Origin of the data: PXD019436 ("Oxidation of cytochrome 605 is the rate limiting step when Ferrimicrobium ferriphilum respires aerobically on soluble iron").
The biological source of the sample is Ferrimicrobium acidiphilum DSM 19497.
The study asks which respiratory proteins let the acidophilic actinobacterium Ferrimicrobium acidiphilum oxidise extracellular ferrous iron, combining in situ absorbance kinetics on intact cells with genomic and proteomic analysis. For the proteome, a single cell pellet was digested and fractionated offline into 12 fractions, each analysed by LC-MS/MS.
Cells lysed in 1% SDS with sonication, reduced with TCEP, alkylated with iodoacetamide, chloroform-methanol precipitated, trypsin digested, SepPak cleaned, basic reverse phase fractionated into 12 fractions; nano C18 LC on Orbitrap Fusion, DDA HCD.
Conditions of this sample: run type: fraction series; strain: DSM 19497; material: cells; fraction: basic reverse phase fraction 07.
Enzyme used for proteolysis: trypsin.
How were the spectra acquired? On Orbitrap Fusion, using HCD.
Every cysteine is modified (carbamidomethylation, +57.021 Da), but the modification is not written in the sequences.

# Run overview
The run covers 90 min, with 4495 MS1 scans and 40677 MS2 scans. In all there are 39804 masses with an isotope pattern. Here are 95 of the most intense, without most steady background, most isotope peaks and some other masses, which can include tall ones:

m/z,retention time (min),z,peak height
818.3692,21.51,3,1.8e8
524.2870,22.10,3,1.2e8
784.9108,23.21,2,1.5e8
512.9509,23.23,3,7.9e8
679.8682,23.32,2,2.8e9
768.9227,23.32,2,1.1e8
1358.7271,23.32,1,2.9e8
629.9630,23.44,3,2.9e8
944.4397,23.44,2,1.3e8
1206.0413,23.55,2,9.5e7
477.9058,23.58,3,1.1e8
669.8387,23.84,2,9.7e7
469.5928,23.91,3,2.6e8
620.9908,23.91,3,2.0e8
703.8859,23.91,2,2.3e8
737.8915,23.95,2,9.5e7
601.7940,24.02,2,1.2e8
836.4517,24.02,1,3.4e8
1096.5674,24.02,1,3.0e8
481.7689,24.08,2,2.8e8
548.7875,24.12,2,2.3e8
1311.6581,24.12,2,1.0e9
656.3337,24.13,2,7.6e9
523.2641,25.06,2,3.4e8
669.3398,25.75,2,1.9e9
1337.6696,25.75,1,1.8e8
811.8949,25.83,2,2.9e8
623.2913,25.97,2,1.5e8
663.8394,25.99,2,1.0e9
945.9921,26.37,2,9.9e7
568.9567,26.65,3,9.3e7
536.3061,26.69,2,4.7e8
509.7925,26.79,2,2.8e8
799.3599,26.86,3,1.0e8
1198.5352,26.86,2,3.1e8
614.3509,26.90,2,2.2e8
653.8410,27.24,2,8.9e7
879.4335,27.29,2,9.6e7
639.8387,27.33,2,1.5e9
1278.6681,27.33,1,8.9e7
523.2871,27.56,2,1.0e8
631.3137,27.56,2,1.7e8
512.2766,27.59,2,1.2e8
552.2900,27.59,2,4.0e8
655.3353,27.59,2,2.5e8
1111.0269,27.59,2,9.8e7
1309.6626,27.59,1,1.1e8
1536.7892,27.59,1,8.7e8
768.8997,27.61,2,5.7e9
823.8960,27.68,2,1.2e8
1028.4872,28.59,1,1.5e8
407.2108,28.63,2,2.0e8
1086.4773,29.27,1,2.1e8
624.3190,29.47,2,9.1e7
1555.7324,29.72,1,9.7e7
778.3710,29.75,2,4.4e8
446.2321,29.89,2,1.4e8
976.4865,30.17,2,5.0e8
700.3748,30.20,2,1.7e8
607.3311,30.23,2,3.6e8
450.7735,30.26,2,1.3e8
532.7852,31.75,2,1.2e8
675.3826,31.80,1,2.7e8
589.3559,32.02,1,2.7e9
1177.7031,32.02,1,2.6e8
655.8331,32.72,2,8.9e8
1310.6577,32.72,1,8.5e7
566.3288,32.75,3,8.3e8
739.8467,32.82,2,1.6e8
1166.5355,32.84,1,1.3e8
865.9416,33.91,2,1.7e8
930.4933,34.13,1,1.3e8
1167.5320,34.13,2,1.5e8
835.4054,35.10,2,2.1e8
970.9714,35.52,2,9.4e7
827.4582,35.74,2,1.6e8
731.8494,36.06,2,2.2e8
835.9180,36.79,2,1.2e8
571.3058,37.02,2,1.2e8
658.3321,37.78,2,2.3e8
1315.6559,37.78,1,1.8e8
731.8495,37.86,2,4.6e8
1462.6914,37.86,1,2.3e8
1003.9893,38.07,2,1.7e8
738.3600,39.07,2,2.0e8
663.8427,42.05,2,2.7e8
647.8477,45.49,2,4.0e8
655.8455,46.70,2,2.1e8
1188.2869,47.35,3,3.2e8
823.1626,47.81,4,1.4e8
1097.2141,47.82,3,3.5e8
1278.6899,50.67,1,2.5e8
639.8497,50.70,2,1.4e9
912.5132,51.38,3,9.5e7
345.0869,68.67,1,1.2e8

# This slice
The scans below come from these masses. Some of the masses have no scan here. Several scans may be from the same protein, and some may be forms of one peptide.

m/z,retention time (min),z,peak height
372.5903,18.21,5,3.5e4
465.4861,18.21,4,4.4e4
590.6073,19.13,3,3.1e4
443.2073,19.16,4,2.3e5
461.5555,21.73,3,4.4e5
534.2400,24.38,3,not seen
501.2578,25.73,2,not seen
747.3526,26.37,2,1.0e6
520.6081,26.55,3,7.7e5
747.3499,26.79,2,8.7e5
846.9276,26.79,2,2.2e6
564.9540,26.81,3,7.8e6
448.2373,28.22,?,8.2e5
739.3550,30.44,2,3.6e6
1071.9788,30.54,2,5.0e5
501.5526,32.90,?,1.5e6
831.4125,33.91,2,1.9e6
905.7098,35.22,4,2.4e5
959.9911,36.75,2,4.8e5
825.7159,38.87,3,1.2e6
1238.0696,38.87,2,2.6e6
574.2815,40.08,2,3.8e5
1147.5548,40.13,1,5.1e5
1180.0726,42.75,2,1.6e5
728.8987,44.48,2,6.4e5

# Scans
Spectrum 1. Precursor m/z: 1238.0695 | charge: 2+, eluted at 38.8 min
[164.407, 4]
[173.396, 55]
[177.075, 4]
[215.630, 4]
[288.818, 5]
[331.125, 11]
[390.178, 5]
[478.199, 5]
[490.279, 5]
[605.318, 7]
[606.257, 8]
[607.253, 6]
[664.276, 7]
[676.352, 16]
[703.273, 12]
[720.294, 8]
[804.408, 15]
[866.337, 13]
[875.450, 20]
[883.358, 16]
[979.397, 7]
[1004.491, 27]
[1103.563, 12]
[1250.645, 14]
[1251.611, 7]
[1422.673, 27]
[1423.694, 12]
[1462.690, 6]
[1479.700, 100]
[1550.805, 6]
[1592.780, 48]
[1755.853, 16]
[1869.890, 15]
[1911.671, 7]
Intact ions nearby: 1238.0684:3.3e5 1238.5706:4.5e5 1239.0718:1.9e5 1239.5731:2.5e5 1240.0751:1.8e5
First choice: SDQFQNYIGGDFVEAQADETLK
Confidence in the match: firm
Also possible: none
From: Gamma-aminobutyraldehyde dehydrogenase (prr, A0A0D8FY51)
Annotated peaks: 605.318: y(5), 676.352: y(6), 804.408: y(7), 875.450: y(8), 1004.491: y(9), 1103.563: y(10), 1250.645: y(11), 1422.673: y(13), 1479.700: y(14), 1592.780: y(15), 1755.853: y(16), 1869.890: y(17), 331.125: b(3), 478.199: b(4), 606.257: b(5), 720.294: b(6), 883.358: b(7), 1462.690: y(14)-NH3, 703.273: b(6)-NH3, 866.337: b(7)-NH3, 390.178: int FQN

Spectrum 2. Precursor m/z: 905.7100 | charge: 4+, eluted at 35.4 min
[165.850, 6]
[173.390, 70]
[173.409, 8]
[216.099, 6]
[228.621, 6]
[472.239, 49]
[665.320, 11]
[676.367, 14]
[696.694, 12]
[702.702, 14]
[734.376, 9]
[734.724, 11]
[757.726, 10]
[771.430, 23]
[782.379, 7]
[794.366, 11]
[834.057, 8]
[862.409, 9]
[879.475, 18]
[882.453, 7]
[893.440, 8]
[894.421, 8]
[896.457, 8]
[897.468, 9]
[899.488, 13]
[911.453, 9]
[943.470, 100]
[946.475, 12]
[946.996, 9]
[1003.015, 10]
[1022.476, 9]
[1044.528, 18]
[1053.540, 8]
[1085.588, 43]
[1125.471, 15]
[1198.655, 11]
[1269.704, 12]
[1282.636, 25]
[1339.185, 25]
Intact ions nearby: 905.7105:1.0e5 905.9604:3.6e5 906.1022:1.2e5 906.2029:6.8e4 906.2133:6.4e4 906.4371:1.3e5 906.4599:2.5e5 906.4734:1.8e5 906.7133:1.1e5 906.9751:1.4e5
First choice: HADELVEVETTNTGKPVALTLSEEIPPM(+15.99)ADQIR
Confidence in the match: good
Also possible: none
From: Gamma-aminobutyraldehyde dehydrogenase (prr, A0A0D8FY51)
Annotated peaks: 943.470: y(8), 472.239: y(8)++, 665.320: b(6), 794.366: b(7), 893.440: b(8), 1022.476: b(9), 946.475: b(18)++, 1003.015: b(19)++, 1053.540: b(20)++, 702.702: b(20)+++, 1282.636: b(24)++, 1339.185: b(25)++, 879.475: y(8)-CH4SO, 1044.528: b(20)-H2O++, 216.099: int TN

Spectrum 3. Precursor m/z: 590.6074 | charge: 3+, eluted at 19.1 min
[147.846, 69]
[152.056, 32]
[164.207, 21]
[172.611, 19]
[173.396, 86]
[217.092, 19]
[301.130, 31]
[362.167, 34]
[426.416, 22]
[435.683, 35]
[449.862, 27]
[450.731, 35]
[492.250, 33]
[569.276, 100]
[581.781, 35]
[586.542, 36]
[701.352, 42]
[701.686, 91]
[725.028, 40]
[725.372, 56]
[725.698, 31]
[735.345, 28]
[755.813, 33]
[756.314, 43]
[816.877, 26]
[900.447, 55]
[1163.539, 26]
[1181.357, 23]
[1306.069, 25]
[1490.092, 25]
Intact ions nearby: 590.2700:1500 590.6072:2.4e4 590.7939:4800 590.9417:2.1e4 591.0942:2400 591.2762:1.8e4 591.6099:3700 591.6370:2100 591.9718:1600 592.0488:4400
First choice: HYAHVDM(+15.99)PGHADYIK
Confidence in the match: good
Also possible: none
From: Elongation factor Tu (tuf, A0A0D8FWX0)
Annotated peaks: 900.447: y(8), 450.731: y(8)++, 735.345: y(13)++, 816.877: y(14)++, 301.130: b(2), 362.167: b(6)++, 435.683: b(7)++, 755.813: b(13)++, 569.276: parent-CH4SO+++, 756.314: b(13)++ 13C

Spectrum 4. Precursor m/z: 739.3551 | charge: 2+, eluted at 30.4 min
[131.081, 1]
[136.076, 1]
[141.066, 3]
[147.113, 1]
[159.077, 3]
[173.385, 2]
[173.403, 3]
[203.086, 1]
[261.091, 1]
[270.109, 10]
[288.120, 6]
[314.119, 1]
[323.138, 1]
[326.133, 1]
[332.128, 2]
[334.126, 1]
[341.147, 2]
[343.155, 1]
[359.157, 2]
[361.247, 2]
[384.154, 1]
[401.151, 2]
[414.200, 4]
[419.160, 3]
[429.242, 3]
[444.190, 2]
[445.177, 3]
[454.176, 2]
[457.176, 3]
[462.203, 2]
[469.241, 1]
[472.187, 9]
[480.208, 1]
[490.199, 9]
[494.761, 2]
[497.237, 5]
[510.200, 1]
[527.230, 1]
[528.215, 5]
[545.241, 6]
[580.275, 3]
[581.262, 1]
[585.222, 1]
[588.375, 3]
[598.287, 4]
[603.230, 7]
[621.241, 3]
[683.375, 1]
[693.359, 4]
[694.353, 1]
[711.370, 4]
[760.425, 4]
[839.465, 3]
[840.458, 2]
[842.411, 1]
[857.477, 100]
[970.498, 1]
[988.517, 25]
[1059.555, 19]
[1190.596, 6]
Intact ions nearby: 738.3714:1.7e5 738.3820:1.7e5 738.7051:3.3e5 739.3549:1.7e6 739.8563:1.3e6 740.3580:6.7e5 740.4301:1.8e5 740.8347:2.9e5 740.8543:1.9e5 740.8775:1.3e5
First choice: GTEMAMPGDNITIK
Confidence in the match: firm
Also possible: none
From: Elongation factor Tu (tuf, A0A0D8FWX0)
Annotated peaks: 147.113: y(1), 361.247: y(3), 588.375: y(5), 760.425: y(7), 857.477: y(8), 429.242: y(8)++, 988.517: y(9), 494.761: y(9)++, 1059.555: y(10), 1190.596: y(11), 159.077: b(2), 288.120: b(3), 419.160: b(4), 490.199: b(5), 621.241: b(6), 839.465: y(8)-H2O, 840.458: y(8)-NH3, 970.498: y(9)-H2O, 141.066: b(2)-H2O, 270.109: b(3)-H2O, 401.151: b(4)-H2O, 472.187: b(5)-H2O, 603.230: b(6)-H2O, 131.081: a(2), 462.203: a(5), 203.086: int MA, 261.091: int EM, 314.119: int EMA-H2O, 332.128: int EMA, 334.126: int MAM, 384.154: int PGDN, 497.237: int PGDNI, 598.287: int PGDNIT

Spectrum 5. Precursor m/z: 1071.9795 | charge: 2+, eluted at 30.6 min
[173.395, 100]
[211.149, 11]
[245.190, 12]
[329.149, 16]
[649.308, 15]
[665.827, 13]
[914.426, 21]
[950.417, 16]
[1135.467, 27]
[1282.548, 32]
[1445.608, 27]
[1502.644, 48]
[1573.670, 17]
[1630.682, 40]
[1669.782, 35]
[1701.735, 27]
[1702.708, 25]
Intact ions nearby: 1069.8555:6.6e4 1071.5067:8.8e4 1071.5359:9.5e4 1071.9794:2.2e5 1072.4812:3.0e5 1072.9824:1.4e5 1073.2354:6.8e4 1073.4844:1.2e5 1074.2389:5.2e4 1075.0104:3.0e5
First choice: AAEGIAGAGYFNAGQ(+0.98)DCTAAAR
Confidence in the match: tentative
Also possible: AAEGIAGAGYFN(+0.98)AGQDCTAAAR (speculative)
From: Gamma-aminobutyraldehyde dehydrogenase (prr, A0A0D8FY51)
Annotated peaks, assuming the first: 649.308: y(6), 950.417: y(9), 1135.467: y(11), 1282.548: y(12), 1445.608: y(13), 1502.644: y(14), 1573.670: y(15), 1630.682: y(16), 1701.735: y(17), 329.149: b(4)

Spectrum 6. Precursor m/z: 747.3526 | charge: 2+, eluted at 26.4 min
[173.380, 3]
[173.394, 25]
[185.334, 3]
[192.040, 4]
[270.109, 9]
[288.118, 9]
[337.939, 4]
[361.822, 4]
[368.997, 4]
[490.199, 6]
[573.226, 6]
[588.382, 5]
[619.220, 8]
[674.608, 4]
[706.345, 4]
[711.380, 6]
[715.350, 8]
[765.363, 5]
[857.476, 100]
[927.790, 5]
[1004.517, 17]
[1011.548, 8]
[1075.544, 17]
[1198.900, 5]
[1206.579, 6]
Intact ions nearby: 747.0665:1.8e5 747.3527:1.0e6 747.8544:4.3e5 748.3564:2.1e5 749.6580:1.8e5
Relative to scan 4, the neutral mass is about 16.00 Da heavier. Shared peaks include scan 4's b(3), b(5), y(5) and y(8). Shifted by that mass: that scan's y(9) to 1004.517, y(10) to 1075.544, y(11) to 1206.579.
First choice: GTEMAM(+15.99)PGDNITIK
Confidence in the match: good
Also possible: none
From: Elongation factor Tu (tuf, A0A0D8FWX0)
Annotated peaks: 588.382: y(5), 857.476: y(8), 1004.517: y(9), 1075.544: y(10), 1206.579: y(11), 288.118: b(3), 490.199: b(5), 1011.548: y(10)-CH4SO, 270.109: b(3)-H2O, 619.220: b(6)-H2O

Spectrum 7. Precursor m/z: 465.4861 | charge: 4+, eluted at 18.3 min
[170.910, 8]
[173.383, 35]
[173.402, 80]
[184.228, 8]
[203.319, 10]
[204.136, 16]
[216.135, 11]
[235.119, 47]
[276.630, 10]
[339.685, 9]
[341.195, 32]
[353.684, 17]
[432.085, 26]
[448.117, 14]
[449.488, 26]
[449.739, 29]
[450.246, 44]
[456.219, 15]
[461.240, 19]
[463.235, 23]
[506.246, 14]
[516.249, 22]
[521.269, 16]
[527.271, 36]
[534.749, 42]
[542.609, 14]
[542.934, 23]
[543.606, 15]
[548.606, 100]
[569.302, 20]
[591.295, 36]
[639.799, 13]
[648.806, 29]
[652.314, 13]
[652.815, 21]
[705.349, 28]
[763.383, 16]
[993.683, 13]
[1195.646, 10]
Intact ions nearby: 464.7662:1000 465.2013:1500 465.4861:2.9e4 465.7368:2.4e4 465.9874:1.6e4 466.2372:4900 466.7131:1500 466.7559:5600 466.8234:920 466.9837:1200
First choice: SKPHLN(+0.98)IGTM(+15.99)GHIDHGK
Confidence in the match: firm
Also possible: none
From: Elongation factor Tu (tuf, A0A0D8FWX0)
Annotated peaks: 204.136: y(2), 341.195: y(3), 456.219: y(4), 569.302: y(5), 353.684: y(6)++, 763.383: y(7), 506.246: y(9)++, 534.749: y(10)++, 591.295: y(11)++, 648.806: y(12)++, 705.349: y(13)++, 516.249: y(14)+++, 548.606: y(15)+++, 216.135: b(2), 450.246: b(4), 339.685: b(6)++, 639.799: y(12)-H2O++, 449.488: parent-CH4SO++++, 235.119: int PH, 463.235: int PHLN(+0.98), 449.739: parent-CH4SO++++ 13C

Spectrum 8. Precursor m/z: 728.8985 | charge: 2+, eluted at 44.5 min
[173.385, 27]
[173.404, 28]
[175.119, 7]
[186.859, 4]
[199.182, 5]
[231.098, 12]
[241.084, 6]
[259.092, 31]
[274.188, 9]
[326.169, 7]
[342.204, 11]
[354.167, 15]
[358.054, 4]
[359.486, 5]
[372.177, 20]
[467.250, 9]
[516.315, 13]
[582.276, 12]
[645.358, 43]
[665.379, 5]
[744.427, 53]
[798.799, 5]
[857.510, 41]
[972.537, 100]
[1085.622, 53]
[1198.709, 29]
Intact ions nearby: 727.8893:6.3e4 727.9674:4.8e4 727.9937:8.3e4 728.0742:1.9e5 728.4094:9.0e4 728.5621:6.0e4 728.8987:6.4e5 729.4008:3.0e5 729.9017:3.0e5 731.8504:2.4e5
First choice: EELLDLVELEVR
Confidence in the match: firm
Also possible: none
From: Elongation factor Tu (tuf, A0A0D8FWX0)
Annotated peaks: 175.119: y(1), 274.188: y(2), 516.315: y(4), 645.358: y(5), 744.427: y(6), 857.510: y(7), 972.537: y(8), 1085.622: y(9), 1198.709: y(10), 259.092: b(2), 372.177: b(3), 241.084: b(2)-H2O, 354.167: b(3)-H2O, 467.250: b(4)-H2O, 582.276: b(5)-H2O, 231.098: a(2), 342.204: int LLD

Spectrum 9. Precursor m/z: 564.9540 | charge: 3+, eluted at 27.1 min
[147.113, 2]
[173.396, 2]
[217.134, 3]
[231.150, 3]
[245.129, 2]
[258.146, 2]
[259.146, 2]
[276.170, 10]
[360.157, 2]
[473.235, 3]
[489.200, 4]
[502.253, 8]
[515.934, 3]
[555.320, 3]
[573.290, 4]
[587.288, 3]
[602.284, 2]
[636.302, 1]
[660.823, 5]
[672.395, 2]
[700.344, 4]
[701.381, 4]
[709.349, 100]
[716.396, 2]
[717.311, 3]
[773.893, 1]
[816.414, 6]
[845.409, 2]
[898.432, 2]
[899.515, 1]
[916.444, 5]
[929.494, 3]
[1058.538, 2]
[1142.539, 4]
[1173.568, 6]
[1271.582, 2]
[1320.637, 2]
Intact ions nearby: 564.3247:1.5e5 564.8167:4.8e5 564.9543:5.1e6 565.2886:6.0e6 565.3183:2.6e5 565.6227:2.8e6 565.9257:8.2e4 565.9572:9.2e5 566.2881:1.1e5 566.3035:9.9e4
First choice: FKPFDQ(+0.98)IDKAPEEK
Confidence in the match: good
Also possible: none
From: Elongation factor Tu (tuf, A0A0D8FWX0)
Annotated peaks: 147.113: y(1), 502.253: y(4), 573.290: y(5), 701.381: y(6), 816.414: y(7), 929.494: y(8), 1058.538: y(9), 1173.568: y(10), 587.288: y(10)++, 1320.637: y(11), 660.823: y(11)++, 473.235: y(12)+++, 515.934: y(13)+++, 276.170: b(2), 709.349: b(12)++, 258.146: y(2)-H2O, 259.146: b(2)-NH3, 700.344: b(12)-H2O++, 217.134: int PF-CO, 245.129: int PF, 360.157: int PFD, 489.200: int PFDQ(+0.98), 602.284: int PFDQ(+0.98)I, 717.311: int PFDQ(+0.98)ID

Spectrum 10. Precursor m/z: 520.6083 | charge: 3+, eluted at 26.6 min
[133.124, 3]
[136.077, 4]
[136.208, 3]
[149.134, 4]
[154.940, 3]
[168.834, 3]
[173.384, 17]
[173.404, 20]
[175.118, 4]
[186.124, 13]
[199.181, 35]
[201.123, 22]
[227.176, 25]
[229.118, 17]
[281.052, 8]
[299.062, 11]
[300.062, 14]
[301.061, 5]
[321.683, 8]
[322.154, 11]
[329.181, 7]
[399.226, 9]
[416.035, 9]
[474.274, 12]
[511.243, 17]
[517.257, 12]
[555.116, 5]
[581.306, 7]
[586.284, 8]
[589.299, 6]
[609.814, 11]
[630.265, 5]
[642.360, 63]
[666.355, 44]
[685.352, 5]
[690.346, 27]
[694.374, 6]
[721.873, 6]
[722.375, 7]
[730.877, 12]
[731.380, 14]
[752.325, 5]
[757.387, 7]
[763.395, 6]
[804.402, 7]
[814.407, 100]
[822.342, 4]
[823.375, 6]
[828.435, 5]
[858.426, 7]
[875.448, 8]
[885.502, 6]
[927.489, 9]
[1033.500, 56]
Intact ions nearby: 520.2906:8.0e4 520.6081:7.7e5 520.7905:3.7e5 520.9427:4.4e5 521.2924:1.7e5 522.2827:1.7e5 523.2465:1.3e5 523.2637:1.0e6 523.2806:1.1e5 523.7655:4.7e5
First choice: VELGKPIAM(+31.99)DEGLR
Confidence in the match: good
Also possible: none
From: Elongation factor Tu (tuf, A0A0D8FWX0)
Annotated peaks: 175.118: y(1), 474.274: y(4), 589.299: y(5), 752.325: y(6), 823.375: y(7), 1033.500: y(9), 517.257: y(9)++, 581.306: y(10)++, 609.814: y(11)++, 666.355: y(12)++, 730.877: y(13)++, 229.118: b(2), 399.226: b(4), 721.873: y(13)-H2O++, 722.375: y(13)-NH3++, 201.123: a(2), 731.380: y(13)++ 13C

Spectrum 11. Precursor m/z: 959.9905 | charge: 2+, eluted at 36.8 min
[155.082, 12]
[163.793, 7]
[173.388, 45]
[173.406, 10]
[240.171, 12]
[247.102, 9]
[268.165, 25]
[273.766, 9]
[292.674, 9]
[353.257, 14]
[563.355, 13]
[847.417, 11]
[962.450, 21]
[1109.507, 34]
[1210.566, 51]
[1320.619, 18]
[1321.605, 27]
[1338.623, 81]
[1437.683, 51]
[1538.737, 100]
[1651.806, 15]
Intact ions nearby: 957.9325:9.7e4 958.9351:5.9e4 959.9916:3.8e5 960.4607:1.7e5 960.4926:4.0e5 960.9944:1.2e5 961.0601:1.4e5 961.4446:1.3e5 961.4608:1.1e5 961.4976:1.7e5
First choice: GPIITVQTFDTEEEAIR
Confidence in the match: firm
Also possible: none
From: Gamma-aminobutyraldehyde dehydrogenase (prr, A0A0D8FY51)
Annotated peaks: 847.417: y(7), 962.450: y(8), 1109.507: y(9), 1210.566: y(10), 1338.623: y(11), 1437.683: y(12), 1538.737: y(13), 1651.806: y(14), 155.082: b(2), 268.165: b(3), 1320.619: y(11)-H2O, 1321.605: y(11)-NH3, 563.355: b(6)-H2O, 240.171: a(3)

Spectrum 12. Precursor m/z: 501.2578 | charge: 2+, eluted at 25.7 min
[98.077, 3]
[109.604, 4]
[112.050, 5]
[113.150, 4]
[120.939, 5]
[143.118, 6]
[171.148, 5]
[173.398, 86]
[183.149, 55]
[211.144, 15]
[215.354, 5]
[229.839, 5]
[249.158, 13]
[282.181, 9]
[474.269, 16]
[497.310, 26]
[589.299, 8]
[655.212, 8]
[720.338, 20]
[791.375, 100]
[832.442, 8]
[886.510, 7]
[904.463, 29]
First choice: PIAMDEGLR
Confidence in the match: firm
Also possible: none
From: Elongation factor Tu (tuf, A0A0D8FWX0)
Annotated peaks: 474.269: y(4), 589.299: y(5), 720.338: y(6), 791.375: y(7), 904.463: y(8), 211.144: b(2), 282.181: b(3), 183.149: a(2)

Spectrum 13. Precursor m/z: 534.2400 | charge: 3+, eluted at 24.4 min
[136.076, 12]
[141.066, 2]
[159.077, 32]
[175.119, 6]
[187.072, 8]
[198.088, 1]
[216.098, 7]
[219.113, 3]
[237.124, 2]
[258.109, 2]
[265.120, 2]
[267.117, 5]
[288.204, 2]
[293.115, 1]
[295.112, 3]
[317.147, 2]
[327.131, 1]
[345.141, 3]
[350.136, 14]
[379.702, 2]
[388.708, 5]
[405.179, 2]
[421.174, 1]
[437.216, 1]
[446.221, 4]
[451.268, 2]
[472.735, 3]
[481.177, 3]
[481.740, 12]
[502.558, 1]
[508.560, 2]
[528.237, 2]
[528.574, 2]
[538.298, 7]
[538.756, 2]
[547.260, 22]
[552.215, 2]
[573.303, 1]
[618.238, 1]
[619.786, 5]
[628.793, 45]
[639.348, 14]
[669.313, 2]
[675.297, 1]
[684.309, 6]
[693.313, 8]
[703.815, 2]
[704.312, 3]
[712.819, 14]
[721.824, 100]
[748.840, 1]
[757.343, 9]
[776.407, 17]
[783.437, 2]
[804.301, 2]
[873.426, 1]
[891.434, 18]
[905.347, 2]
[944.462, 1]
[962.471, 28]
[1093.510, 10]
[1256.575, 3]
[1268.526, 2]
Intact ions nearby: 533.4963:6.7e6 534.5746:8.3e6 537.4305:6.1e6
First choice: SAGEYMADHTSYIR
Confidence in the match: firm
Also possible: none
From: Gamma-aminobutyraldehyde dehydrogenase (prr, A0A0D8FY51)
Annotated peaks: 175.119: y(1), 288.204: y(2), 451.268: y(3), 538.298: y(4), 639.348: y(5), 776.407: y(6), 388.708: y(6)++, 891.434: y(7), 446.221: y(7)++, 962.471: y(8), 481.740: y(8)++, 1093.510: y(9), 547.260: y(9)++, 1256.575: y(10), 628.793: y(10)++, 693.313: y(11)++, 721.824: y(12)++, 757.343: y(13)++, 159.077: b(2), 216.098: b(3), 345.141: b(4), 379.702: y(6)-H2O++, 873.426: y(7)-H2O, 437.216: y(7)-H2O++, 944.462: y(8)-H2O, 472.735: y(8)-H2O++, 619.786: y(10)-H2O++, 684.309: y(11)-H2O++, 712.819: y(12)-H2O++, 141.066: b(2)-H2O, 198.088: b(3)-H2O, 327.131: b(4)-H2O, 317.147: a(4), 528.237: parent-H2O+++, 187.072: int GE, 258.109: int AGE, 265.120: int EY-CO, 267.117: int YM-CO, 293.115: int EY, 295.112: int YM, 350.136: int GEY, 421.174: int AGEY, 481.177: int GEYM, 136.076: imm. Y, 528.574: parent-H2O+++ 13C

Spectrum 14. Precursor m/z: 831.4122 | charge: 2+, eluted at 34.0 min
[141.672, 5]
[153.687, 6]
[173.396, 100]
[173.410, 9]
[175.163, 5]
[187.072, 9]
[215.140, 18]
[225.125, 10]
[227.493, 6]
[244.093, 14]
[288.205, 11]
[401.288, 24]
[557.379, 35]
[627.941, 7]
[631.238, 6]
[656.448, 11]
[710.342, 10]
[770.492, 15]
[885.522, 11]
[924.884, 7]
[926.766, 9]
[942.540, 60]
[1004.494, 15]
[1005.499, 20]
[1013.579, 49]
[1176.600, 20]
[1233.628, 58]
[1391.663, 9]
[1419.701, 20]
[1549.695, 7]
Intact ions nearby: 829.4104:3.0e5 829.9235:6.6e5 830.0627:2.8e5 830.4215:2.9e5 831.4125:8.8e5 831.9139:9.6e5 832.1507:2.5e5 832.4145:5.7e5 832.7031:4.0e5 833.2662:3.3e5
First choice: ELGEGM(+31.99)AGDNVGVLLR
Confidence in the match: good
Also possible: none
From: Elongation factor Tu (tuf, A0A0D8FWX0)
Annotated peaks: 288.205: y(2), 401.288: y(3), 557.379: y(5), 656.448: y(6), 770.492: y(7), 885.522: y(8), 942.540: y(9), 1013.579: y(10), 1176.600: y(11), 1233.628: y(12), 1419.701: y(14), 225.125: b(2)-H2O, 631.238: b(6)-H2O, 215.140: a(2), 187.072: int GE, 244.093: int GEG

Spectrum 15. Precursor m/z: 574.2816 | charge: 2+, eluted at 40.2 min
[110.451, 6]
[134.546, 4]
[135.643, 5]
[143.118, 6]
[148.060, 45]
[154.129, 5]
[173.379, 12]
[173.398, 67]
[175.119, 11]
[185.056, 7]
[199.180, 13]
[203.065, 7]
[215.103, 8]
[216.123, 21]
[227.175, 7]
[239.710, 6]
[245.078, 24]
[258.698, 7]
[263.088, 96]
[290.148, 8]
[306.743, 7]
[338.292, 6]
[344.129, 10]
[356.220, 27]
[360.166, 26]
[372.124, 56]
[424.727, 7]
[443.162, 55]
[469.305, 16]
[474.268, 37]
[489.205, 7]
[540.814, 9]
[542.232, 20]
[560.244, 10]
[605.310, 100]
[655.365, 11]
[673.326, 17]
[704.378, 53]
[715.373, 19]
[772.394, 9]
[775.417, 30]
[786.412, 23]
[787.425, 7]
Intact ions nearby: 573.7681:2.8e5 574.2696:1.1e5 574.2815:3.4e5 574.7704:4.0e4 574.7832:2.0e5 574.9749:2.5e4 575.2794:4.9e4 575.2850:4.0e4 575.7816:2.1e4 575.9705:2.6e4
First choice: IIELMDAVDE
Confidence in the match: firm
Also possible: none
From: Elongation factor Tu (tuf, A0A0D8FWX0)
Annotated peaks: 148.060: y(1), 263.088: y(2), 227.175: b(2), 356.220: b(3), 469.305: b(4), 715.373: b(6), 786.412: b(7), 245.078: y(2)-H2O, 199.180: a(2), 489.205: int ELMD

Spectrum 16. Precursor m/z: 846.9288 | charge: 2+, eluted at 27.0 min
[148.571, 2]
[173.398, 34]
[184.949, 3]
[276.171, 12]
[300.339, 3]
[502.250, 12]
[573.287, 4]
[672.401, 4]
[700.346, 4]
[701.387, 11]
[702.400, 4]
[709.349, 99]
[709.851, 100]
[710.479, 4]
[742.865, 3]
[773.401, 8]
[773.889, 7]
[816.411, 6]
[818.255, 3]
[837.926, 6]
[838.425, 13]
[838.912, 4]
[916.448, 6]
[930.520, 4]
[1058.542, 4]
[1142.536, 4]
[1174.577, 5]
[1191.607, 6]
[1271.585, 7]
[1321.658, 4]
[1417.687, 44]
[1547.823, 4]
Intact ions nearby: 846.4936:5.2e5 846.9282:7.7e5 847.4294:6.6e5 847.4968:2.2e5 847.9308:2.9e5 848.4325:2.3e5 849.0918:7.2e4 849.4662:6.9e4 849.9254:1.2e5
Same neutral mass as scan 9, in a different charge state and at about the same time. The peaks in common include scan 9's b(2), b(12)++, y(4), y(5), y(6), y(7) and y(9).
First choice: FKPFDQ(+0.98)IDKAPEEK
Confidence in the match: firm
Also possible: none
From: Elongation factor Tu (tuf, A0A0D8FWX0)
Annotated peaks: 502.250: y(4), 573.287: y(5), 701.387: y(6), 816.411: y(7), 1058.542: y(9), 773.401: y(13)++, 276.171: b(2), 1191.607: b(10), 1417.687: b(12), 709.349: b(12)++, 773.889: b(13)++, 1174.577: b(10)-NH3, 700.346: b(12)-H2O++, 837.926: parent-H2O++, 838.425: parent-NH3++, 709.851: b(12)++ 13C

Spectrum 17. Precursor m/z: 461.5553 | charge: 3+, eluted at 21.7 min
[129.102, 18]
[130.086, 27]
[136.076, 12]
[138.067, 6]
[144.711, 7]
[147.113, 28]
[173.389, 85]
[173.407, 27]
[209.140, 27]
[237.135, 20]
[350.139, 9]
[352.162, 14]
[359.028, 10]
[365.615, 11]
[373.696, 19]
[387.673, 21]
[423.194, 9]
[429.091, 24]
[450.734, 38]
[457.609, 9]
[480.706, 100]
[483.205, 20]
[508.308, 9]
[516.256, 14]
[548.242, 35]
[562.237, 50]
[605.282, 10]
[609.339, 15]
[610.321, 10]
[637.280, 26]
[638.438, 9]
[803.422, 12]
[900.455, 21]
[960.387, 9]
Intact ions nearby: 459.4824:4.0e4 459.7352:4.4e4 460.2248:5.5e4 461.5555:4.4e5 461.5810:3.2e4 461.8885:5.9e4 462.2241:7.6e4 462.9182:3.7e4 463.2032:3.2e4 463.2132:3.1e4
Relative to scan 3, the neutral mass is about 387.16 Da lighter. The peaks in common include scan 3's y(8) and y(8)++. Moved by the same mass, divided by the ion's charge: scan 3's b(13)++ to 562.237 (b(10)++ here).
First choice: HVDMPGHADYIK
Confidence in the match: firm
Also possible: none
From: Elongation factor Tu (tuf, A0A0D8FWX0)
Annotated peaks: 147.113: y(1), 373.696: y(6)++, 900.455: y(8), 450.734: y(8)++, 516.256: y(9)++, 237.135: b(2), 352.162: b(3), 483.205: b(4), 637.280: b(6), 387.673: b(7)++, 423.194: b(8)++, 480.706: b(9)++, 562.237: b(10)++, 129.102: y(1)-H2O, 130.086: y(1)-NH3, 209.140: a(2), 350.139: int ADY, 136.076: imm. Y

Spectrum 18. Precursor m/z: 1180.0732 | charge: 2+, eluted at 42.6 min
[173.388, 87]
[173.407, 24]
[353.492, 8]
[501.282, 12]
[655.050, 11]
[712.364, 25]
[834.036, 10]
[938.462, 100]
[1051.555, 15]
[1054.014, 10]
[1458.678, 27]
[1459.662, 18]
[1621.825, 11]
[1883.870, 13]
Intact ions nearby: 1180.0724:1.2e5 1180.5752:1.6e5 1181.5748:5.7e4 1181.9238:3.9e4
First choice: IIELM(+15.99)DAVDEYIPEPDRPLD
Confidence in the match: tentative
Also possible: none
From: Elongation factor Tu (tuf, A0A0D8FWX0), if the peptide is right
Annotated peaks: 712.364: y(6), 938.462: y(8), 1051.555: y(9), 1458.678: y(12)

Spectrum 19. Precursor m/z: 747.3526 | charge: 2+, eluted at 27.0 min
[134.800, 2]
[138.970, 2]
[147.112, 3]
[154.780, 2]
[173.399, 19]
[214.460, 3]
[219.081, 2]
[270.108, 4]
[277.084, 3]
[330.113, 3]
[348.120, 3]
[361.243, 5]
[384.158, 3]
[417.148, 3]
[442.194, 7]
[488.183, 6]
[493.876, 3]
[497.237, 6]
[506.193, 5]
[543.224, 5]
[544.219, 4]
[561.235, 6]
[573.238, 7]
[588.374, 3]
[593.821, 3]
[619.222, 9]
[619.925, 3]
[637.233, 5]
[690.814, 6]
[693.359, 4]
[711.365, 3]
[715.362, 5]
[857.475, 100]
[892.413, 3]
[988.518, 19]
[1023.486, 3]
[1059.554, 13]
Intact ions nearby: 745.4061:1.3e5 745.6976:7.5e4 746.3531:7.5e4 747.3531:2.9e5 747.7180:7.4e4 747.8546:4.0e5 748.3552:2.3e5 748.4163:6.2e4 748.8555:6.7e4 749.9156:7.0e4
Against scan 4, this peptide measures about 16.00 Da heavier. Shared peaks include that scan's y(1), y(3), y(5), y(8), y(9) and y(10). Shifted by that mass: that scan's b(5) to 506.193, b(6) to 637.233.
First choice: GTEM(+15.99)AMPGDNITIK
Confidence in the match: good
Also possible: none
From: Elongation factor Tu (tuf, A0A0D8FWX0)
Annotated peaks: 147.112: y(1), 361.243: y(3), 588.374: y(5), 857.475: y(8), 988.518: y(9), 1059.554: y(10), 506.193: b(5), 637.233: b(6), 270.108: b(3)-H2O, 417.148: b(4)-H2O, 442.194: b(5)-CH4SO, 488.183: b(5)-H2O, 573.238: b(6)-CH4SO, 619.222: b(6)-H2O, 219.081: int M(+15.99)A, 277.084: int EM(+15.99), 330.113: int EM(+15.99)A-H2O, 348.120: int EM(+15.99)A, 497.237: int PGDNI

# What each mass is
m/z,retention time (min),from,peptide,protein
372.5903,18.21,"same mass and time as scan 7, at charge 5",SKPHLN(+0.98)IGTM(+15.99)GHIDHGK,tuf
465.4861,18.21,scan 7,SKPHLN(+0.98)IGTM(+15.99)GHIDHGK,tuf
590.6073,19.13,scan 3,HYAHVDM(+15.99)PGHADYIK,tuf
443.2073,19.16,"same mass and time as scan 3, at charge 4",HYAHVDM(+15.99)PGHADYIK,tuf
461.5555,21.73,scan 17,HVDMPGHADYIK,tuf
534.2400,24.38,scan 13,SAGEYMADHTSYIR,prr
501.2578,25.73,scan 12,PIAMDEGLR,tuf
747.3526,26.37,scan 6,GTEMAM(+15.99)PGDNITIK,tuf
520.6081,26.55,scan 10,VELGKPIAM(+31.99)DEGLR,tuf
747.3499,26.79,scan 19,GTEM(+15.99)AMPGDNITIK,tuf
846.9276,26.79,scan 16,FKPFDQ(+0.98)IDKAPEEK,tuf
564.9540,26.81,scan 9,FKPFDQ(+0.98)IDKAPEEK,tuf
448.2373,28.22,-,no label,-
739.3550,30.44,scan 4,GTEMAMPGDNITIK,tuf
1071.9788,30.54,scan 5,AAEGIAGAGYFNAGQ(+0.98)DCTAAAR (site uncertain),prr
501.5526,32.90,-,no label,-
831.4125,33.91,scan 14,ELGEGM(+31.99)AGDNVGVLLR,tuf
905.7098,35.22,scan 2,HADELVEVETTNTGKPVALTLSEEIPPM(+15.99)ADQIR,prr
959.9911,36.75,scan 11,GPIITVQTFDTEEEAIR,prr
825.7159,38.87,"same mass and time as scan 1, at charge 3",SDQFQNYIGGDFVEAQADETLK,prr
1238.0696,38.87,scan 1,SDQFQNYIGGDFVEAQADETLK,prr
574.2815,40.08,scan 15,IIELMDAVDE,tuf
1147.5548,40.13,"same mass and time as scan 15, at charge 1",IIELMDAVDE,tuf
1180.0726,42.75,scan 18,IIELM(+15.99)DAVDEYIPEPDRPLD (uncertain),"tuf, if the peptide is right"
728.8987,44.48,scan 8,EELLDLVELEVR,tuf

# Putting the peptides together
- Scans 1, 2, 5, 11 and 13: 5 peptides of Gamma-aminobutyraldehyde dehydrogenase (prr, A0A0D8FY51). These scans cover residues 2-23, 80-112, 125-138, 266-287 and 381-397 of its 477 residues.
- Scans 3, 4, 6, 7, 8, 9, 10, 12, 14, 15, 16, 17 and 19: 10 peptides of Elongation factor Tu (tuf, A0A0D8FWX0). These scans cover residues 9-25, 45-58, 77-91, 145-156, 190-199, 266-281 and 348-375 of its 395 residues. Scan 18 may belong here too.